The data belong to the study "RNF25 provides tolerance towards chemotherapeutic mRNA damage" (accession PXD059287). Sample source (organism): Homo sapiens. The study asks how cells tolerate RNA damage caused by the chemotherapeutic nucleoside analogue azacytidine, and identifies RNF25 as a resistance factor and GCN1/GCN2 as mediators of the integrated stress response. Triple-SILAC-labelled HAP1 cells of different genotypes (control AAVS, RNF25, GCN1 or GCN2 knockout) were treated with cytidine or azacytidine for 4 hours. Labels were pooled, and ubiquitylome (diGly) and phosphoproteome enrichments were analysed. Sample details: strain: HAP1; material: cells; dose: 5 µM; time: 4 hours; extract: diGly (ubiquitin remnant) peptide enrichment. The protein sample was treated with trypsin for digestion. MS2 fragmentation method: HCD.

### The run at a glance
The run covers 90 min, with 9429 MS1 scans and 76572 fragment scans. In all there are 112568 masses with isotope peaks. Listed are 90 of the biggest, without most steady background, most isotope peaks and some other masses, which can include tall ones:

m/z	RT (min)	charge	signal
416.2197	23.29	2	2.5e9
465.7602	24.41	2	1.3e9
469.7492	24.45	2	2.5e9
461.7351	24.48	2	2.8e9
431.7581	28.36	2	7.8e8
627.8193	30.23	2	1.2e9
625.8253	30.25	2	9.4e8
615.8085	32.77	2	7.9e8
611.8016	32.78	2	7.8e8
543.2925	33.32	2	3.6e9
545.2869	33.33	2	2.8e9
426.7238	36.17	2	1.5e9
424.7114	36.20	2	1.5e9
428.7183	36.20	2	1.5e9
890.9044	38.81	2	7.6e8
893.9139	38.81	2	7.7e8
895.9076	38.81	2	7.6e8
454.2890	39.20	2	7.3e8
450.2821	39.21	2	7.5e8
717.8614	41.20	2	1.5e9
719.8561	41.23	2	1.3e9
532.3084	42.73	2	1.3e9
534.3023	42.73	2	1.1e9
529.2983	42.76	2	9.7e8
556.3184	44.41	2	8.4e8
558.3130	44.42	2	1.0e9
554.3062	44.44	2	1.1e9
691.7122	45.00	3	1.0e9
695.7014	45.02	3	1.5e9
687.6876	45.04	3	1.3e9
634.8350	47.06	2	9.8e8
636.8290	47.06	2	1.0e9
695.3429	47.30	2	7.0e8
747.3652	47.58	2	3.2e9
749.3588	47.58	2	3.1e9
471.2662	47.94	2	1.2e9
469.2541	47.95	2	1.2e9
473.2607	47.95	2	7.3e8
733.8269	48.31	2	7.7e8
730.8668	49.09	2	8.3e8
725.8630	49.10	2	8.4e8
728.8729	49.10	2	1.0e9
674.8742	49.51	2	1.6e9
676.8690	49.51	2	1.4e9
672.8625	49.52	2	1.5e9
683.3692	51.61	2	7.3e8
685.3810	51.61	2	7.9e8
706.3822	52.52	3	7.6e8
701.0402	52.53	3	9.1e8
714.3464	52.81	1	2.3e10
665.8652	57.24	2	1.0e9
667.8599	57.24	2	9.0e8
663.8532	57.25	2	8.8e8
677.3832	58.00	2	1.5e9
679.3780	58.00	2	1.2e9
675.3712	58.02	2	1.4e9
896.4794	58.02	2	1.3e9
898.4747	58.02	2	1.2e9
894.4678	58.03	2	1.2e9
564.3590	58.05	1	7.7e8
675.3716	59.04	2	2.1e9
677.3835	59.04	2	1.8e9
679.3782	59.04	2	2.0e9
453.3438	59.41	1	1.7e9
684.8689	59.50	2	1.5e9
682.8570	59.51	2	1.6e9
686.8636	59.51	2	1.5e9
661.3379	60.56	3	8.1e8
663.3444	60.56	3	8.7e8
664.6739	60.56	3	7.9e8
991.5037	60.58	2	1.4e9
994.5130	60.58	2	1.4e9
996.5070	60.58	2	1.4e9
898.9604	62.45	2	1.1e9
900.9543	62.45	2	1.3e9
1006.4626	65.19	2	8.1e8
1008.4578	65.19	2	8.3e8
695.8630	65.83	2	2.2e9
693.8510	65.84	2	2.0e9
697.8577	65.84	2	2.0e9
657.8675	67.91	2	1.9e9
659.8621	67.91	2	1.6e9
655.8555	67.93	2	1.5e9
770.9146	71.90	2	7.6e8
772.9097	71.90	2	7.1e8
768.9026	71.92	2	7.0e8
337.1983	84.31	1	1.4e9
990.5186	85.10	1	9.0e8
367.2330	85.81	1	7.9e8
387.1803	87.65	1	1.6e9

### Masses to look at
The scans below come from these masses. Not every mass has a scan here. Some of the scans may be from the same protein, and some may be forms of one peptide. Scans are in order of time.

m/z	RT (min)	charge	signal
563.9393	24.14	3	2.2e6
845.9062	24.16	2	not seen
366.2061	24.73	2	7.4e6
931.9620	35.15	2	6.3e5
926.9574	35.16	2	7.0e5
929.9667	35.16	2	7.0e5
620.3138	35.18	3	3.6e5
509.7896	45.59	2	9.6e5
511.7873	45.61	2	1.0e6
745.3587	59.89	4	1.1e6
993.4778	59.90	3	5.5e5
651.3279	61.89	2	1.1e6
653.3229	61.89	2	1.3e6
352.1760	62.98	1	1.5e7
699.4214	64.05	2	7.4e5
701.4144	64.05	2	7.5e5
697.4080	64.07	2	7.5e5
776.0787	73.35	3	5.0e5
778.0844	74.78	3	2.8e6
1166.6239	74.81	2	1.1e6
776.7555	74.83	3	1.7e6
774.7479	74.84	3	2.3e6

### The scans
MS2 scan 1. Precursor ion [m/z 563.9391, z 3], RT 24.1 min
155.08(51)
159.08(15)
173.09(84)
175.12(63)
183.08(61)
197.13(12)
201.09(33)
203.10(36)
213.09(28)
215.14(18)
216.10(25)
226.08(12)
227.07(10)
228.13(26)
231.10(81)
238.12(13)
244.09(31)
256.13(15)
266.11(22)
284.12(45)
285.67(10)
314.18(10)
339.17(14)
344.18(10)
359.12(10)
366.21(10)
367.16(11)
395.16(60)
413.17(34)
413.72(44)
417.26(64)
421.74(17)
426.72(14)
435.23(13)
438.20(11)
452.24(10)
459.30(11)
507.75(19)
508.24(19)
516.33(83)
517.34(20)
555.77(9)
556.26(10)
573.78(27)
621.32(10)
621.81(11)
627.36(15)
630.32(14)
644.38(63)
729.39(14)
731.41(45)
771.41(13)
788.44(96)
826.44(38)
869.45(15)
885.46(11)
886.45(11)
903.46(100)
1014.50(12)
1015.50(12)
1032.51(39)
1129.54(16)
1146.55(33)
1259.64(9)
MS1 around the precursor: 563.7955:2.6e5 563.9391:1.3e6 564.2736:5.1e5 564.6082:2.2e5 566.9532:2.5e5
Best candidate: EATELNEDGSQVK[GG]R (99%)
Peaks accounted for: y1+ 175.12; y2+ 417.26; y3+ 516.33; y4+ 644.38; y5+ 731.41; y5++ 366.21; y6+ 788.44; y7+ 903.46; y7++ 452.24; y8+ 1032.51; y9+ 1146.55; y9++ 573.78; y10+ 1259.64; y10++ 630.32; b2+ 201.09; y4-NH3+ 627.36; y4-NH3++ 314.18; y6-NH3+ 771.41; y7-H2O+ 885.46; y7-NH3+ 886.45; y8-H2O+ 1014.50; y8-H2O++ 507.75; y8-NH3++ 508.24; y9-NH3+ 1129.54; y10-H2O++ 621.32; y10-NH3++ 621.81; b2-H2O+ 183.08; b3-H2O+ 284.12; b4-H2O+ 413.17; a2+ 173.09; int(TE-CO) 203.10; int(TE-H2O) 213.09; int(SQ) 216.10; int(NE-H2O) 226.08; int(LN) 228.13; int(TE) 231.10; int(NE) 244.09; int(TEL) 344.18; int(NED) 359.12; y8-H2O+ M+1 1015.50

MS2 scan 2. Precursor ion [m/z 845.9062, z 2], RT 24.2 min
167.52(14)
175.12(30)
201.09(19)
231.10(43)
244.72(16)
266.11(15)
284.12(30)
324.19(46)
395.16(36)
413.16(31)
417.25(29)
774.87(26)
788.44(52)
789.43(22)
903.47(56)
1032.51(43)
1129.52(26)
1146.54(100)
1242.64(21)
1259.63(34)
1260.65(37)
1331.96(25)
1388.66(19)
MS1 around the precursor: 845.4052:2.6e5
Best candidate: EATELNEDGSQVK[GG]R selected as M+1 (99%)
Peaks accounted for: y1+ 175.12; y2+ 417.25; y6+ 788.44; y7+ 903.47; y8+ 1032.51; y9+ 1146.54; y10+ 1259.63; b2+ 201.09; y9-NH3+ 1129.52; b3-H2O+ 284.12; b4-H2O+ 413.16; int(TE) 231.10

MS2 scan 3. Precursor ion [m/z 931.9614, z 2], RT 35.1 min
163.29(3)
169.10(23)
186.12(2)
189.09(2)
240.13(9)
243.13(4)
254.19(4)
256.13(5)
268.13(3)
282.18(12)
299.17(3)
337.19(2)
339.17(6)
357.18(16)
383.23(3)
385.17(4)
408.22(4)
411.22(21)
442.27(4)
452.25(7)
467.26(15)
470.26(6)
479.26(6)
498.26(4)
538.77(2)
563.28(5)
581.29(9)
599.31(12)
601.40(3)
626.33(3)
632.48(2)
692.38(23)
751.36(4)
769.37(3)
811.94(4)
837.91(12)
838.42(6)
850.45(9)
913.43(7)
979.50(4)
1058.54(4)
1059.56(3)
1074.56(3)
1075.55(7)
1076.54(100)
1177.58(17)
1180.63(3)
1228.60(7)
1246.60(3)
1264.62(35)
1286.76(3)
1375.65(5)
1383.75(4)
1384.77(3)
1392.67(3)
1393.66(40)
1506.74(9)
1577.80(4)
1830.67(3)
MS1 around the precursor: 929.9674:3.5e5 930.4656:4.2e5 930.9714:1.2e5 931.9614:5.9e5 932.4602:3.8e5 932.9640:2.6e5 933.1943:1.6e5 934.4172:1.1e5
Best candidate: TSPAIESTPEGTPQPAGGR[Label:13C(6)15N(4)] (99%)
Peaks accounted for: y3+ 299.17; y5+ 467.26; y7+ 692.38; y9+ 850.45; y10+ 979.50; y11+ 1076.54; y11++ 538.77; y12+ 1177.58; y13+ 1264.62; y14+ 1393.66; y15+ 1506.74; y16+ 1577.80; y17++ 837.91; b2+ 189.09; b4+ 357.18; b5+ 470.26; b6+ 599.31; y11-H2O+ 1058.54; y13-H2O+ 1246.60; y14-H2O+ 1375.65; b3-H2O+ 268.13; b4-H2O+ 339.17; b5-H2O+ 452.25; b6-H2O+ 581.29; b8-H2O+ 769.37; a5+ 442.27; int(PA) 169.10; int(IE) 243.13; int(SPA) 256.13; int(PAI) 282.18; int(TPEG) 385.17; int(PAIE) 411.22; int(PAIES) 498.26

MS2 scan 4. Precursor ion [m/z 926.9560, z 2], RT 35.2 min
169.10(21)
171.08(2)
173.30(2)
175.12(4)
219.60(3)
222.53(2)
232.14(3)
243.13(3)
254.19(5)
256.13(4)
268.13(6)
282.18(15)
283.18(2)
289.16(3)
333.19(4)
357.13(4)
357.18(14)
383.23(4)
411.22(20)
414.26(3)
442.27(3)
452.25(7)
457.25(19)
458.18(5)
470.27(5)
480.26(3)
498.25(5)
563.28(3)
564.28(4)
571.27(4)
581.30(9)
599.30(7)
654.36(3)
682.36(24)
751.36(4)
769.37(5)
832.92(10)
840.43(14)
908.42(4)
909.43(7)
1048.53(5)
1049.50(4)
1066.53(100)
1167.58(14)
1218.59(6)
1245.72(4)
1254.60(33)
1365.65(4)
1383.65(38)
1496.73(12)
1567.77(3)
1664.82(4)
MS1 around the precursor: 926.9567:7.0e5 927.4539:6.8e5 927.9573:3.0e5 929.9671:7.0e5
Relative to scan 3, this peptide measures about 10.01 Da lighter. The peaks in common include that scan's b4+ and b6+. Shifted by that mass: that scan's y3+ to 289.16, y5+ to 457.25, y7+ to 682.36, y9+ to 840.43, y11+ to 1066.53.
Best candidate: TSPAIESTPEGTPQPAGGR (99%)
Peaks accounted for: y1+ 175.12; y2+ 232.14; y3+ 289.16; y5+ 457.25; y7+ 682.36; y9+ 840.43; y11+ 1066.53; y12+ 1167.58; y13+ 1254.60; y14+ 1383.65; y15+ 1496.73; y16+ 1567.77; y17+ 1664.82; y17++ 832.92; b4+ 357.18; b6+ 599.30; y11-H2O+ 1048.53; y11-NH3+ 1049.50; y14-H2O+ 1365.65; b2-H2O+ 171.08; b3-H2O+ 268.13; b5-H2O+ 452.25; b6-H2O+ 581.30; b8-H2O+ 769.37; int(PA) 169.10; int(IE) 243.13; int(SPA) 256.13; int(PAI) 282.18; int(PAIE) 411.22; int(PAIES) 498.25

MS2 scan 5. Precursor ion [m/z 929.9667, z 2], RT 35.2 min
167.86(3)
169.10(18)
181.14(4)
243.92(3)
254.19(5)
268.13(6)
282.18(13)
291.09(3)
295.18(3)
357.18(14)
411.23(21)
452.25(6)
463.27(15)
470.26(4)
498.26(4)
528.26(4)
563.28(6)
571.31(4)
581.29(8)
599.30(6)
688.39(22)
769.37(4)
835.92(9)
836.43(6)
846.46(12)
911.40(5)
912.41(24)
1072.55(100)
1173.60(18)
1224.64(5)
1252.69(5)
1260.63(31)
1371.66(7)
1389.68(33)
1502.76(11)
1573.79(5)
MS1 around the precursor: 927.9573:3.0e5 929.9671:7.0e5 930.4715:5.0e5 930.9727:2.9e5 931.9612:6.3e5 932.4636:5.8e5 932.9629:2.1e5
Against scan 4, the neutral mass is about 6.02 Da heavier. The peaks in common include scan 4's b4+ and b6+. Moved by the same mass: that scan's y1+ to 181.14, y3+ to 295.18, y5+ to 463.27, y7+ to 688.39, y9+ to 846.46.
Best candidate: TSPAIESTPEGTPQPAGGR[Label:13C(6)] (99%)
Peaks accounted for: y1+ 181.14; y3+ 295.18; y5+ 463.27; y7+ 688.39; y9+ 846.46; y11+ 1072.55; y12+ 1173.60; y13+ 1260.63; y14+ 1389.68; y15+ 1502.76; y16+ 1573.79; y17++ 835.92; b4+ 357.18; b5+ 470.26; b6+ 599.30; y11-NH3++ 528.26; y14-H2O+ 1371.66; b3-H2O+ 268.13; b5-H2O+ 452.25; b6-H2O+ 581.29; b8-H2O+ 769.37; a6+ 571.31; int(PA) 169.10; int(PAI) 282.18; int(PAIE) 411.23; int(PAIES) 498.26

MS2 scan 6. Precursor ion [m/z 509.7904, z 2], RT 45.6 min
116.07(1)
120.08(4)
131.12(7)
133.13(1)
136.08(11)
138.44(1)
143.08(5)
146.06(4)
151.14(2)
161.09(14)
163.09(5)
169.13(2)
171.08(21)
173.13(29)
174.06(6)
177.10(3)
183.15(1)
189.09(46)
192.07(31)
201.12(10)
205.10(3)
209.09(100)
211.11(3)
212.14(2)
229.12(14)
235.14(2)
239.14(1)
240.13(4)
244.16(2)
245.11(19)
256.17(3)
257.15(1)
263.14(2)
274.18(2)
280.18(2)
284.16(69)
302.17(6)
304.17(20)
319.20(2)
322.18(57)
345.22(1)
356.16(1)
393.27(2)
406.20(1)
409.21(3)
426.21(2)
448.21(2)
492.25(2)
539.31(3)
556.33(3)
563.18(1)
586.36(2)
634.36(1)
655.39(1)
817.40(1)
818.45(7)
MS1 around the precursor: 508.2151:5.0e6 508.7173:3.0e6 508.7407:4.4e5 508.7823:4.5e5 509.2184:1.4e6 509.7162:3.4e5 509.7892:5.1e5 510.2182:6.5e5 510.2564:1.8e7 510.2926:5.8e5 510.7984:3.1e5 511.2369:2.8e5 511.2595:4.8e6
Best candidate: TVYVYLEK[Label:2H(4)] (85%) / something unlisted (15%)
Peaks accounted for: y1+ 151.14; y2+ 280.18; y3+ 393.27; y4+ 556.33; y5+ 655.39; y6+ 818.45; b2+ 201.12; y1-H2O+ 133.13; y4-NH3+ 539.31; y5-H2O++ 319.20; a2+ 173.13; imm Y 136.08

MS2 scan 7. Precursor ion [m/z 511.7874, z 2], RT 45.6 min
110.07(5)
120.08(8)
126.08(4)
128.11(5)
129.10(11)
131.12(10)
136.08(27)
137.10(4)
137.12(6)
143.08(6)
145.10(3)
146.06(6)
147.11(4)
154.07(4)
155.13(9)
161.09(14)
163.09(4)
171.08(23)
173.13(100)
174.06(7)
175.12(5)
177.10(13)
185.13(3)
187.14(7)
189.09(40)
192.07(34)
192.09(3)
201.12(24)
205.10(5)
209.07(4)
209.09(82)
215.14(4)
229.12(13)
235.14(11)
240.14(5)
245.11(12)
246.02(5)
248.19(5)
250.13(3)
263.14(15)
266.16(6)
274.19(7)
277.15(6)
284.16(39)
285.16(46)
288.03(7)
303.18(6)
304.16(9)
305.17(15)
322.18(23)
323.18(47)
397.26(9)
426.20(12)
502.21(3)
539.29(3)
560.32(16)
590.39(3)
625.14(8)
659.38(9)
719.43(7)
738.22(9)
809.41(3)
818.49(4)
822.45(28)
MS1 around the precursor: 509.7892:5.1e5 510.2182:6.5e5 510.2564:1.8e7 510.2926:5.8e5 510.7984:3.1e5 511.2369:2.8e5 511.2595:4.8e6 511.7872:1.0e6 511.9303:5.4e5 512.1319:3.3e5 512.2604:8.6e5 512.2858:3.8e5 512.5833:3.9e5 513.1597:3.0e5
Compared with scan 6, this peptide measures about 3.99 Da heavier. Recurring here: scan 6's b2+. Moved by the same mass: scan 6's y1+ to 155.13, y3+ to 397.26, y4+ to 560.32, y5+ to 659.38, y6+ to 822.45.
Best candidate: TVYVYLEK[Label:13C(6)15N(2)] (80%) / something unlisted (20%)
Peaks accounted for: y1+ 155.13; y3+ 397.26; y4+ 560.32; y5+ 659.38; y6+ 822.45; b2+ 201.12; y1-H2O+ 137.12; y2-H2O+ 266.16; a2+ 173.13; int(YVY) 426.20; int(YVYL) 539.29; imm Y 136.08

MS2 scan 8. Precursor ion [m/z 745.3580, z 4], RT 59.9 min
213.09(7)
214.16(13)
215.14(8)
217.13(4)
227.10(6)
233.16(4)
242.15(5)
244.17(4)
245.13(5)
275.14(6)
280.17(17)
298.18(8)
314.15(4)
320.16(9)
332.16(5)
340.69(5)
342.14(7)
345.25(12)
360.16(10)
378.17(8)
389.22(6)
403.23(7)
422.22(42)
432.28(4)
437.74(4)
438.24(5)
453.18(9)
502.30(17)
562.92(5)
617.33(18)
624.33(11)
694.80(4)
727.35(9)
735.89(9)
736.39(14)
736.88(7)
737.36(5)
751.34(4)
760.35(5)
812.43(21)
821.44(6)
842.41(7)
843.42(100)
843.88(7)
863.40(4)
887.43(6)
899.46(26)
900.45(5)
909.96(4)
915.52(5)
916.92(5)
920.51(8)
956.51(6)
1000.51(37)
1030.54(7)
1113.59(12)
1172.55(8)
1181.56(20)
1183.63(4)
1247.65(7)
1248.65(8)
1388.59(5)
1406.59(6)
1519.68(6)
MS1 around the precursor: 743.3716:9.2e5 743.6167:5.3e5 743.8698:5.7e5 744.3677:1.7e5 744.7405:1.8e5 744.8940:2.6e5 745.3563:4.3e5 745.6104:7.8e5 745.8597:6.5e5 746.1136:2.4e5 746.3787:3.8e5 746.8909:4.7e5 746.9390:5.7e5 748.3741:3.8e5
Best candidate: TAFPSLPDTDDHK[Label:13C(6)15N(2)]TDNTGTLPEDVAFR[Label:13C(6)15N(4)] (90%)
Peaks accounted for: y3+ 403.23; y4+ 502.30; y7+ 843.42; y7++ 422.22; y8+ 956.51; y16++ 909.96; b3+ 320.16; b6+ 617.33; b22++ 1181.56; b22-H2O++ 1172.55; int(PSL-H2O) 280.17; int(PSL) 298.18; int(FPS-H2O) 314.15; int(FPS) 332.16

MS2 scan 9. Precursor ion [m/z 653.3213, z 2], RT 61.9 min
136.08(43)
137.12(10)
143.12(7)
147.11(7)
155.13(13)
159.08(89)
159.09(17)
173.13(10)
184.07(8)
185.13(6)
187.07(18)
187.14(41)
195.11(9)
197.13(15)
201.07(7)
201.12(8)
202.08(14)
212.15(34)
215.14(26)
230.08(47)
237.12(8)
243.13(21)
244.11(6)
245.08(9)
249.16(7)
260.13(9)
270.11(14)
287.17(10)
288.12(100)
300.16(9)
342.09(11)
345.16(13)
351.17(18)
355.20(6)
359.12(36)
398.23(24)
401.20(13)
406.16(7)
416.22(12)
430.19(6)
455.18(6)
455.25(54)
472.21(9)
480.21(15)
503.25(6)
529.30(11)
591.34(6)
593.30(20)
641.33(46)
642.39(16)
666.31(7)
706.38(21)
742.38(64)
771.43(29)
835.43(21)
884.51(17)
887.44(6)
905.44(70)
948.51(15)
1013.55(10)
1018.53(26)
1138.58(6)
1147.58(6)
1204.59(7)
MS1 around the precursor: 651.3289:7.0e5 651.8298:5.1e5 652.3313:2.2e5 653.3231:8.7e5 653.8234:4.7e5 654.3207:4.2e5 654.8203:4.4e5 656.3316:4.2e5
Best candidate: TGELYTWGWGK[Label:13C(6)15N(2)] (99%)
Peaks accounted for: y1+ 155.13; y2+ 212.15; y3+ 398.23; y4+ 455.25; y5+ 641.33; y6+ 742.38; y7+ 905.44; y8+ 1018.53; y9+ 1147.58; y10+ 1204.59; b2+ 159.08; b3+ 288.12; b4+ 401.20; y1-H2O+ 137.12; y7-H2O+ 887.44; b3-H2O+ 270.11; a3+ 260.13; int(GE) 187.07; int(EL-CO) 215.14; int(EL) 243.13; int(WG) 244.11; int(GEL) 300.16; int(TWG) 345.16; int(WGW) 430.19; imm Y 136.08; imm W 159.09

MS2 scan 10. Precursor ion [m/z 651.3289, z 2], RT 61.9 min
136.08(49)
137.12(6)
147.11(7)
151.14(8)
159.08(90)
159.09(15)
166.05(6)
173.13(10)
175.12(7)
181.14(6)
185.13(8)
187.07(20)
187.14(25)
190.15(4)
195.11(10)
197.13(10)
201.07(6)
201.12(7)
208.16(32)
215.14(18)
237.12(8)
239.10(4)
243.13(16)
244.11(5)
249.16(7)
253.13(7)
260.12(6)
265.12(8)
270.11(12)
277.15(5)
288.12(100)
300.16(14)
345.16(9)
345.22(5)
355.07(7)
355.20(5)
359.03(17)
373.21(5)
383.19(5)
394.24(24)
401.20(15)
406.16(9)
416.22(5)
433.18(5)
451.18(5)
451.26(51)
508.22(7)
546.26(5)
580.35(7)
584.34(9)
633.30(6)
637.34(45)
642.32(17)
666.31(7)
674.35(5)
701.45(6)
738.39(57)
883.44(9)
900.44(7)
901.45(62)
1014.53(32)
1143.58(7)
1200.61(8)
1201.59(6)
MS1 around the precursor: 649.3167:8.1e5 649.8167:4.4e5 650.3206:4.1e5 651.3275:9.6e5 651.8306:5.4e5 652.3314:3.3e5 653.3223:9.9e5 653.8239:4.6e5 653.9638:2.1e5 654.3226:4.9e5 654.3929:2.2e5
Against scan 9, this peptide measures about 3.98 Da lighter. Recurring here: scan 9's b2+, b3+ and b4+. Moved by the same mass: scan 9's y1+ to 151.14, y2+ to 208.16, y3+ to 394.24, y4+ to 451.26, y5+ to 637.34.
Best candidate: TGELYTWGWGK[Label:2H(4)] (99%)
Peaks accounted for: y1+ 151.14; y2+ 208.16; y3+ 394.24; y4+ 451.26; y5+ 637.34; y6+ 738.39; y7+ 901.45; y8+ 1014.53; y9+ 1143.58; y10+ 1200.61; b2+ 159.08; b3+ 288.12; b4+ 401.20; y2-H2O+ 190.15; y7-H2O+ 883.44; b3-H2O+ 270.11; b4-H2O+ 383.19; b5-H2O+ 546.26; a3+ 260.12; a4+ 373.21; p-H2O++ 642.32; int(GE) 187.07; int(EL-CO) 215.14; int(YT-CO) 237.12; int(EL) 243.13; int(WG) 244.11; int(LY-CO) 249.16; int(YT) 265.12; int(LY) 277.15; int(GEL) 300.16; int(TWG) 345.16; int(YTWG) 508.22; imm Y 136.08; imm W 159.09

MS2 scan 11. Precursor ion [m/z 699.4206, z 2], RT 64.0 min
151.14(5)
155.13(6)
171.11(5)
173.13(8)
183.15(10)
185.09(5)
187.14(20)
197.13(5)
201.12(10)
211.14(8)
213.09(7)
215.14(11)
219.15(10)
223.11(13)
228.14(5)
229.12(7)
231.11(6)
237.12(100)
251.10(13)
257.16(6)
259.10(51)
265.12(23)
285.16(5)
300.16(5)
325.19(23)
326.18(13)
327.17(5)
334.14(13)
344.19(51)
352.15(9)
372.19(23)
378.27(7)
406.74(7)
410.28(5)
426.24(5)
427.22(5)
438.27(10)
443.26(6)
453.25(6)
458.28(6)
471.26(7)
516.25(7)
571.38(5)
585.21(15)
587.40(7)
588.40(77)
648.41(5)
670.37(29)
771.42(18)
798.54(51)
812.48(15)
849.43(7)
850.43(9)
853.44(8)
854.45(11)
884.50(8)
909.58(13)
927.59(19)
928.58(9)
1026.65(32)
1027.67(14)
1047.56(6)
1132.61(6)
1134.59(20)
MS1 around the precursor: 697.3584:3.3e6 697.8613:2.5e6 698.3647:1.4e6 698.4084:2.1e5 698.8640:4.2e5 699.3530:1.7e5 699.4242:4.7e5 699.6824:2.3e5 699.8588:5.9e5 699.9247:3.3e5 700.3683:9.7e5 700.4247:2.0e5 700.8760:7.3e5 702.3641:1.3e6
Best candidate: SGGGIVEPIPLNIK[Label:2H(4)] (99%)
Peaks accounted for: y1+ 151.14; y3+ 378.27; y5+ 588.40; y7+ 798.54; y8+ 927.59; y9+ 1026.65; b4+ 259.10; b5+ 372.19; b6+ 471.26; y5-NH3+ 571.38; y8-H2O+ 909.58; b6-H2O+ 453.25; a4+ 231.11; a5+ 344.19; a6+ 443.26; int(GGI) 228.14; int(GGGI) 285.16; int(PLN) 325.19; int(IPLN) 438.27; int(PIPLNI) 648.41

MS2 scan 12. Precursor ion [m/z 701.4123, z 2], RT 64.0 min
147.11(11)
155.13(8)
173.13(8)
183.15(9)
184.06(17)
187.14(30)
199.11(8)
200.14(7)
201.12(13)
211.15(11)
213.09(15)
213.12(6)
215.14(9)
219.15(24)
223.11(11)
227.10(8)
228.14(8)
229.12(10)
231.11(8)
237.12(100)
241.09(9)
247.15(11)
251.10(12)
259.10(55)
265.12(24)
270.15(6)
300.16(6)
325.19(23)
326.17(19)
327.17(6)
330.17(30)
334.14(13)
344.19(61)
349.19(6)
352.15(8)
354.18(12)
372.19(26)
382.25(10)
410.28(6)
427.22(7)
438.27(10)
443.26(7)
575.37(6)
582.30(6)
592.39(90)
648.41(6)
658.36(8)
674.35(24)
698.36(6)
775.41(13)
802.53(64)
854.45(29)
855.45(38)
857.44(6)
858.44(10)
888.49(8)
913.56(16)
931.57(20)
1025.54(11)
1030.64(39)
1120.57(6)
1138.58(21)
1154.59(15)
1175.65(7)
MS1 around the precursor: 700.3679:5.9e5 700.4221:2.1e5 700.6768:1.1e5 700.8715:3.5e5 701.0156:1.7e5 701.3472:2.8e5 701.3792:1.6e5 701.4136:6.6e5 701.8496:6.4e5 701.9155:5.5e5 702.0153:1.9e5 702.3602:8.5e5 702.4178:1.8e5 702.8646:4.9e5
Against scan 11, the neutral mass is about 3.98 Da heavier. Shared peaks include that scan's b4+ and b5+. Shifted by that mass: scan 11's y1+ to 155.13, y3+ to 382.25, y5+ to 592.39, y7+ to 802.53, y8+ to 931.57.
Best candidate: SGGGIVEPIPLNIK[Label:13C(6)15N(2)] (99%)
Peaks accounted for: y1+ 155.13; y3+ 382.25; y5+ 592.39; y7+ 802.53; y8+ 931.57; y9+ 1030.64; b4+ 259.10; b5+ 372.19; y5-NH3+ 575.37; y8-H2O+ 913.56; b4-H2O+ 241.09; b5-H2O+ 354.18; b7-H2O+ 582.30; a4+ 231.11; a5+ 344.19; int(GGI) 228.14; int(PLN) 325.19; int(VEP) 326.17; int(IPLN) 438.27; int(PIPLNI) 648.41

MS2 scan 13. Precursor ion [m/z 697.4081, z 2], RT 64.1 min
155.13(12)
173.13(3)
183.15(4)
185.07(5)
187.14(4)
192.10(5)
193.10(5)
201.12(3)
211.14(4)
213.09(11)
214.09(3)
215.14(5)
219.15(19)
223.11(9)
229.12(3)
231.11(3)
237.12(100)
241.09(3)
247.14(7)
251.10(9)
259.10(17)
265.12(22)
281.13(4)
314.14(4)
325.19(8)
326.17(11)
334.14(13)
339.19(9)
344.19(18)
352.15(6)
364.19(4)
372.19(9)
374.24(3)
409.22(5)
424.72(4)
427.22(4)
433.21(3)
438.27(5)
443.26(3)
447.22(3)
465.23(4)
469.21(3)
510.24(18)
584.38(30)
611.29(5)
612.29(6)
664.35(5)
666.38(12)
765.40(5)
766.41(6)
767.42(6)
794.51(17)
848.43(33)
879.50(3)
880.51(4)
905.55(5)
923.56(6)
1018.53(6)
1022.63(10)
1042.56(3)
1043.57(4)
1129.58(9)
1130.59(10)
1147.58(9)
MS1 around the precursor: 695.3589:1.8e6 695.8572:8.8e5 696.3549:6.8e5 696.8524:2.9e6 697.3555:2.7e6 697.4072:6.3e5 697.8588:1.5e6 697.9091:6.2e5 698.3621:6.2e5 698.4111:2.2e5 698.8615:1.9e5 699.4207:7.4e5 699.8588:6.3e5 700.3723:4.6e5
Against scan 11, this peptide measures about 4.03 Da lighter. Shared peaks include scan 11's b4+ and b5+. Shifted by that mass: scan 11's y3+ to 374.24, y5+ to 584.38, y7+ to 794.51, y8+ to 923.56, y9+ to 1022.63.
Best candidate: SGGGIVEPIPLNIK (90%)
Peaks accounted for: y3+ 374.24; y5+ 584.38; y7+ 794.51; y8+ 923.56; y9+ 1022.63; b4+ 259.10; b5+ 372.19; y8-H2O+ 905.55; b4-H2O+ 241.09; a4+ 231.11; a5+ 344.19

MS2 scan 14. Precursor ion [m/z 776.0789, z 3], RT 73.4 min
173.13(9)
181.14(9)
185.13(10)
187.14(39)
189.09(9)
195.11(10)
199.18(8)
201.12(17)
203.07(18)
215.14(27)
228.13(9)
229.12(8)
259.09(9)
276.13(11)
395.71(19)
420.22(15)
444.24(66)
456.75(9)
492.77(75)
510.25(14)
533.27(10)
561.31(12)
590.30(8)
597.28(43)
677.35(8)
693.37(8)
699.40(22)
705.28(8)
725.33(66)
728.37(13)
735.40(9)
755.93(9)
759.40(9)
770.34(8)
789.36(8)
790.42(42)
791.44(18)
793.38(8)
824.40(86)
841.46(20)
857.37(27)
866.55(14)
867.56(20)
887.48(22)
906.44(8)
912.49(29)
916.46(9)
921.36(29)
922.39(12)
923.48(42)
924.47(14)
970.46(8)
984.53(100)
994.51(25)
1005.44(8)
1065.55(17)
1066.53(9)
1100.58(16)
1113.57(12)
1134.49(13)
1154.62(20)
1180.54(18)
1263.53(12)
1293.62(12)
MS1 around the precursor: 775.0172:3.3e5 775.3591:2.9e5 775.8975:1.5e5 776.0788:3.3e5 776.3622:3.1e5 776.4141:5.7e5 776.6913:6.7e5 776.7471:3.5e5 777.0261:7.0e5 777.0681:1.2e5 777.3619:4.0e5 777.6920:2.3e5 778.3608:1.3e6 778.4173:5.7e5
Best candidate: TSPPGPAPGPGLALEPPPGLASW[Trp->Kynurenin]R (35%) / something unlisted (65%)
Peaks accounted for: y6+ 693.37; y7+ 790.42; y7++ 395.71; y8+ 887.48; y8++ 444.24; y9+ 984.53; y9++ 492.77; y10+ 1113.57; b2+ 189.09; b11+ 916.46; b13+ 1100.58; b7-H2O+ 590.30; int(PPGPA) 420.22

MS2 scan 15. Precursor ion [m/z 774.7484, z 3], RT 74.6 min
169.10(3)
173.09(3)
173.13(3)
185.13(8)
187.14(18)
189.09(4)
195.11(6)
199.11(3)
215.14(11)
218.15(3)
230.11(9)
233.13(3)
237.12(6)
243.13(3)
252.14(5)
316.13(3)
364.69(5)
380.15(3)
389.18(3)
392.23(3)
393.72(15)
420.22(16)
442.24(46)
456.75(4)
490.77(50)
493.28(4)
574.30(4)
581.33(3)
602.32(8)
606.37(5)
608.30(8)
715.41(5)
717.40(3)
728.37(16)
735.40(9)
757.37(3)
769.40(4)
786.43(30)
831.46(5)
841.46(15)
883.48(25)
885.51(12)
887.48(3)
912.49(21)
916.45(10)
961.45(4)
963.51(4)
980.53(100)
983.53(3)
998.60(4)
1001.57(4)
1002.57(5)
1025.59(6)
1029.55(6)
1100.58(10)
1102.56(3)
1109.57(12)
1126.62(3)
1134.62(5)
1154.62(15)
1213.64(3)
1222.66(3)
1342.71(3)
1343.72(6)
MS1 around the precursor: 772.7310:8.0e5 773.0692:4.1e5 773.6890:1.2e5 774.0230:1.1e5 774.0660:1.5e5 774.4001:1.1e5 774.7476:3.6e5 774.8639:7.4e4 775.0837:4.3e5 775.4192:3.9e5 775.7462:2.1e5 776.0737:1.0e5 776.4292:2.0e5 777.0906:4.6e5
Best candidate: TSPPGPAPGPGLALEPPPGLASWR (90%)
Peaks accounted for: y7+ 786.43; y7++ 393.72; y8+ 883.48; y8++ 442.24; y9+ 980.53; y9++ 490.77; y10+ 1109.57; y11+ 1222.66; b2+ 189.09; b7+ 608.30; b11+ 916.45; b12+ 1029.55; b13+ 1100.58; b15+ 1342.71; y7-NH3+ 769.40; y9-NH3+ 963.51; int(PA) 169.10; int(LA) 185.13; int(PP) 195.11; int(LE-CO) 215.14; int(LE) 243.13; int(PPG) 252.14; int(PPGPA) 420.22; int(PGPGLA) 493.28; int(PGLALE) 581.33

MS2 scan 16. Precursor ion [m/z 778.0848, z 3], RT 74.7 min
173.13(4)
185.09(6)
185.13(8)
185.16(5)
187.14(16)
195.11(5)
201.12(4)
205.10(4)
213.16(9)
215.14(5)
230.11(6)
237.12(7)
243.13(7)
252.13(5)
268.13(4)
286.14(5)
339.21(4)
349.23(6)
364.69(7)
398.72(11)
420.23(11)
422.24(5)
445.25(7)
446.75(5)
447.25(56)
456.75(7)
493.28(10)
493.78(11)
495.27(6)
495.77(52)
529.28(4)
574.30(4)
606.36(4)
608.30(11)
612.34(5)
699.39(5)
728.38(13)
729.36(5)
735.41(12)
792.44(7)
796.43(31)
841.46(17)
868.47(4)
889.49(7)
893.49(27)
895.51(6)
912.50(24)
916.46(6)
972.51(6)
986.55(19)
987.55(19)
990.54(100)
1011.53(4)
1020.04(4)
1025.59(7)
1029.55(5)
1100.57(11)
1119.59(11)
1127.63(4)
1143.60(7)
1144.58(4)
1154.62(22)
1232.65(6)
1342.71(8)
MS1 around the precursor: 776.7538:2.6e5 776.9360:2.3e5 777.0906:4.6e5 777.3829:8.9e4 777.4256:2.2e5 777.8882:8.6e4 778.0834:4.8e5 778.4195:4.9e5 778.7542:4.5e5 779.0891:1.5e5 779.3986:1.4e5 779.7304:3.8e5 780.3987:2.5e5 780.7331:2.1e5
Relative to scan 15, the neutral mass is about 10.01 Da heavier. Shared peaks include that scan's b7+, b11+, b12+, b13+ and b15+. Shifted by that mass, divided by the ion's charge: that scan's y7+ to 796.43, y7++ to 398.72, y8+ to 893.49, y8++ to 447.25, y9+ to 990.54.
Best candidate: TSPPGPAPGPGLALEPPPGLASWR[Label:13C(6)15N(4)] (99%)
Peaks accounted for: y1+ 185.13; y4+ 529.28; y6+ 699.39; y7+ 796.43; y7++ 398.72; y8+ 893.49; y8++ 447.25; y9+ 990.54; y9++ 495.77; y10+ 1119.59; y11+ 1232.65; b3+ 286.14; b7+ 608.30; b11+ 916.46; b12+ 1029.55; b13+ 1100.57; b15+ 1342.71; y18-H2O++ 889.49; b3-H2O+ 268.13; b12-H2O+ 1011.53; int(SP) 185.09; int(PP) 195.11; int(LE-CO) 215.14; int(LE) 243.13; int(PPG) 252.13; int(PGLA) 339.21; int(PPGPA) 420.23; int(PGPGL) 422.24; int(PGPGLA) 493.28

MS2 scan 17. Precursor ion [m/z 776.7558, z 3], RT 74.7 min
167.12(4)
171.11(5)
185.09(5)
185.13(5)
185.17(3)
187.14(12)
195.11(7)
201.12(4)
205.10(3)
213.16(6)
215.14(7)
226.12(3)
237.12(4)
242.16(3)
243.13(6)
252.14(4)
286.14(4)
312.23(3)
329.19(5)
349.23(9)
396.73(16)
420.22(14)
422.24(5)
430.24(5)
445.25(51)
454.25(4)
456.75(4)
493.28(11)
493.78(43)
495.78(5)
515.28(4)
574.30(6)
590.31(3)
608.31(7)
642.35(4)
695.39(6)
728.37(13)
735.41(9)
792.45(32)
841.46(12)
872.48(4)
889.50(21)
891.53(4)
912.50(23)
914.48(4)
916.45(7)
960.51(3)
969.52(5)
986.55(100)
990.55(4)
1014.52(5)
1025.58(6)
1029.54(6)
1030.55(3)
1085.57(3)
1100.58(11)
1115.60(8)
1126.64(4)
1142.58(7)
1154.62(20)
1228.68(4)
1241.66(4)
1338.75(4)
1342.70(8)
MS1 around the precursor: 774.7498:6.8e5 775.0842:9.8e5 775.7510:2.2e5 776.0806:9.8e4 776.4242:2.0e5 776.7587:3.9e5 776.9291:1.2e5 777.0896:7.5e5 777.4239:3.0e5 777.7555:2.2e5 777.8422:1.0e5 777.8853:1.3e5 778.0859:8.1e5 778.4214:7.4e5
Against scan 15, this peptide measures about 6.02 Da heavier. Shared peaks include scan 15's b11+, b12+, b13+ and b15+. Moved by the same mass, divided by the ion's charge: that scan's y7+ to 792.45, y7++ to 396.73, y8+ to 889.50, y8++ to 445.25, y9+ to 986.55.
Best candidate: TSPPGPAPGPGLALEPPPGLASWR[Label:13C(6)] (99%)
Peaks accounted for: y3+ 454.25; y6+ 695.39; y7+ 792.45; y7++ 396.73; y8+ 889.50; y8++ 445.25; y9+ 986.55; y9++ 493.78; y10+ 1115.60; y11+ 1228.68; y14++ 735.41; b3+ 286.14; b11+ 916.45; b12+ 1029.54; b13+ 1100.58; b15+ 1342.70; y8-NH3+ 872.48; y9-NH3+ 969.52; int(PP-CO) 167.12; int(GL) 171.11; int(SP) 185.09; int(LA) 185.13; int(PP) 195.11; int(LE-CO) 215.14; int(GPA) 226.12; int(LE) 243.13; int(PPG) 252.14; int(PPGPA) 420.22; int(PGPGL) 422.24; int(PGPGLA) 493.28

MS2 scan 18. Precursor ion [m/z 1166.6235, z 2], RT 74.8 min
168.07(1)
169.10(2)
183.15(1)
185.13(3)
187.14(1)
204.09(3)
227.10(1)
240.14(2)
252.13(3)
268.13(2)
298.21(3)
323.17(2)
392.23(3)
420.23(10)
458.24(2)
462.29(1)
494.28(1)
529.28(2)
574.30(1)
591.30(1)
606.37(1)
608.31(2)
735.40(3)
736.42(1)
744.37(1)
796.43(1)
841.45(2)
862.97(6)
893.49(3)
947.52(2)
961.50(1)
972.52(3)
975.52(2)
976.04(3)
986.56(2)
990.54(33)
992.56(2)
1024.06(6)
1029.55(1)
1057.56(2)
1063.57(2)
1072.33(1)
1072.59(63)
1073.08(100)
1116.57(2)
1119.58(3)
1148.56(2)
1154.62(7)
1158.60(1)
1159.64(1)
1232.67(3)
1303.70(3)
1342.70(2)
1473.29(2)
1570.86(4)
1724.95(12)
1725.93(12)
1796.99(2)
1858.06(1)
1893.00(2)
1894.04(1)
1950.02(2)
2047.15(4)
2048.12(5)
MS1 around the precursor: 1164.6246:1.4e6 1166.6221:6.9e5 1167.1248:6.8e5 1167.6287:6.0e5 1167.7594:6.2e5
Same neutral mass as scan 16, at another charge and at about the same time. The peaks in common include scan 16's b15+, y1+, y4+, y7+, y8+, y9+, y10+ and y11+.
Best candidate: TSPPGPAPGPGLALEPPPGLASWR[Label:13C(6)15N(4)] (99%)
Peaks accounted for: y1+ 185.13; y3+ 458.24; y4+ 529.28; y7+ 796.43; y8+ 893.49; y9+ 990.54; y10+ 1119.58; y11+ 1232.67; y12+ 1303.70; y15+ 1570.86; y17+ 1724.95; y17++ 862.97; y19+ 1893.00; y20++ 975.52; y21++ 1024.06; y22++ 1072.59; b7+ 608.31; b12+ 1029.55; b15+ 1342.70; y9-H2O+ 972.52; y22-H2O++ 1063.57; b3-H2O+ 268.13; b9-H2O+ 744.37; int(PA) 169.10; int(EP) 227.10; int(PPG) 252.13; int(LAL) 298.21; int(PGPA) 323.17; int(PPGPA) 420.23; y22++ M+1 1073.08

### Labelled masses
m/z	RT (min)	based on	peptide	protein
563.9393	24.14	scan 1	EATELNEDGSQVK[GG]R	RCCD1
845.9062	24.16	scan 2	EATELNEDGSQVK[GG]R selected as M+1	RCCD1
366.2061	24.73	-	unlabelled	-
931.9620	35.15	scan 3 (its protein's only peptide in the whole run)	TSPAIESTPEGTPQPAGGR[Label:13C(6)15N(4)]	IPMK (rests on one peptide)
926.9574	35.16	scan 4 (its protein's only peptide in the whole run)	TSPAIESTPEGTPQPAGGR	IPMK (rests on one peptide)
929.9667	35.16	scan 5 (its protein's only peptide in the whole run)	TSPAIESTPEGTPQPAGGR[Label:13C(6)]	IPMK (rests on one peptide)
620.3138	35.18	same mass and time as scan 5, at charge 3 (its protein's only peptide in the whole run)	TSPAIESTPEGTPQPAGGR[Label:13C(6)]	IPMK (rests on one peptide)
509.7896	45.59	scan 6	TVYVYLEK[Label:2H(4)]	STAG2
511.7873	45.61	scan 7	TVYVYLEK[Label:13C(6)15N(2)] (uncertain)	STAG2, if the peptide is right
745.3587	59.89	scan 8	TAFPSLPDTDDHK[Label:13C(6)15N(2)]TDNTGTLPEDVAFR[Label:13C(6)15N(4)]	NUDT19
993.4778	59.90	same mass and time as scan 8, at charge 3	TAFPSLPDTDDHK[Label:13C(6)15N(2)]TDNTGTLPEDVAFR[Label:13C(6)15N(4)]	NUDT19
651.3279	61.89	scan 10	TGELYTWGWGK[Label:2H(4)]	RCCD1
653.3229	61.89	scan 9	TGELYTWGWGK[Label:13C(6)15N(2)]	RCCD1
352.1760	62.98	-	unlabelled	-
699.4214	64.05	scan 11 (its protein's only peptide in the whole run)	SGGGIVEPIPLNIK[Label:2H(4)]	GPATCH11 (rests on one peptide)
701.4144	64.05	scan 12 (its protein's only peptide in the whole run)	SGGGIVEPIPLNIK[Label:13C(6)15N(2)]	GPATCH11 (rests on one peptide)
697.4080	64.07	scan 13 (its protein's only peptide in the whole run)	SGGGIVEPIPLNIK	GPATCH11 (rests on one peptide)
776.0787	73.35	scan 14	TSPPGPAPGPGLALEPPPGLASW[Trp->Kynurenin]R (only a guess)	NUDT19, if the peptide is right
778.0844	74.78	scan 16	TSPPGPAPGPGLALEPPPGLASWR[Label:13C(6)15N(4)]	NUDT19
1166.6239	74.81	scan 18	TSPPGPAPGPGLALEPPPGLASWR[Label:13C(6)15N(4)]	NUDT19
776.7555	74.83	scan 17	TSPPGPAPGPGLALEPPPGLASWR[Label:13C(6)]	NUDT19
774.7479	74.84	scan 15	TSPPGPAPGPGLALEPPPGLASWR	NUDT19

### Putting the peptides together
- Scans 1, 2, 9 and 10: 2 peptides of RCC1 domain-containing protein 1 (RCCD1, A6NED2). These scans cover residues 259-272 and 318-328 of its 376 residues.
- Scans 8, 15, 16, 17 and 18: 2 peptides of Acyl-coenzyme A diphosphatase NUDT19 (NUDT19, A8MXV4). These scans cover residues 99-125 and 145-168 of its 375 residues. Scan 14 may belong here too.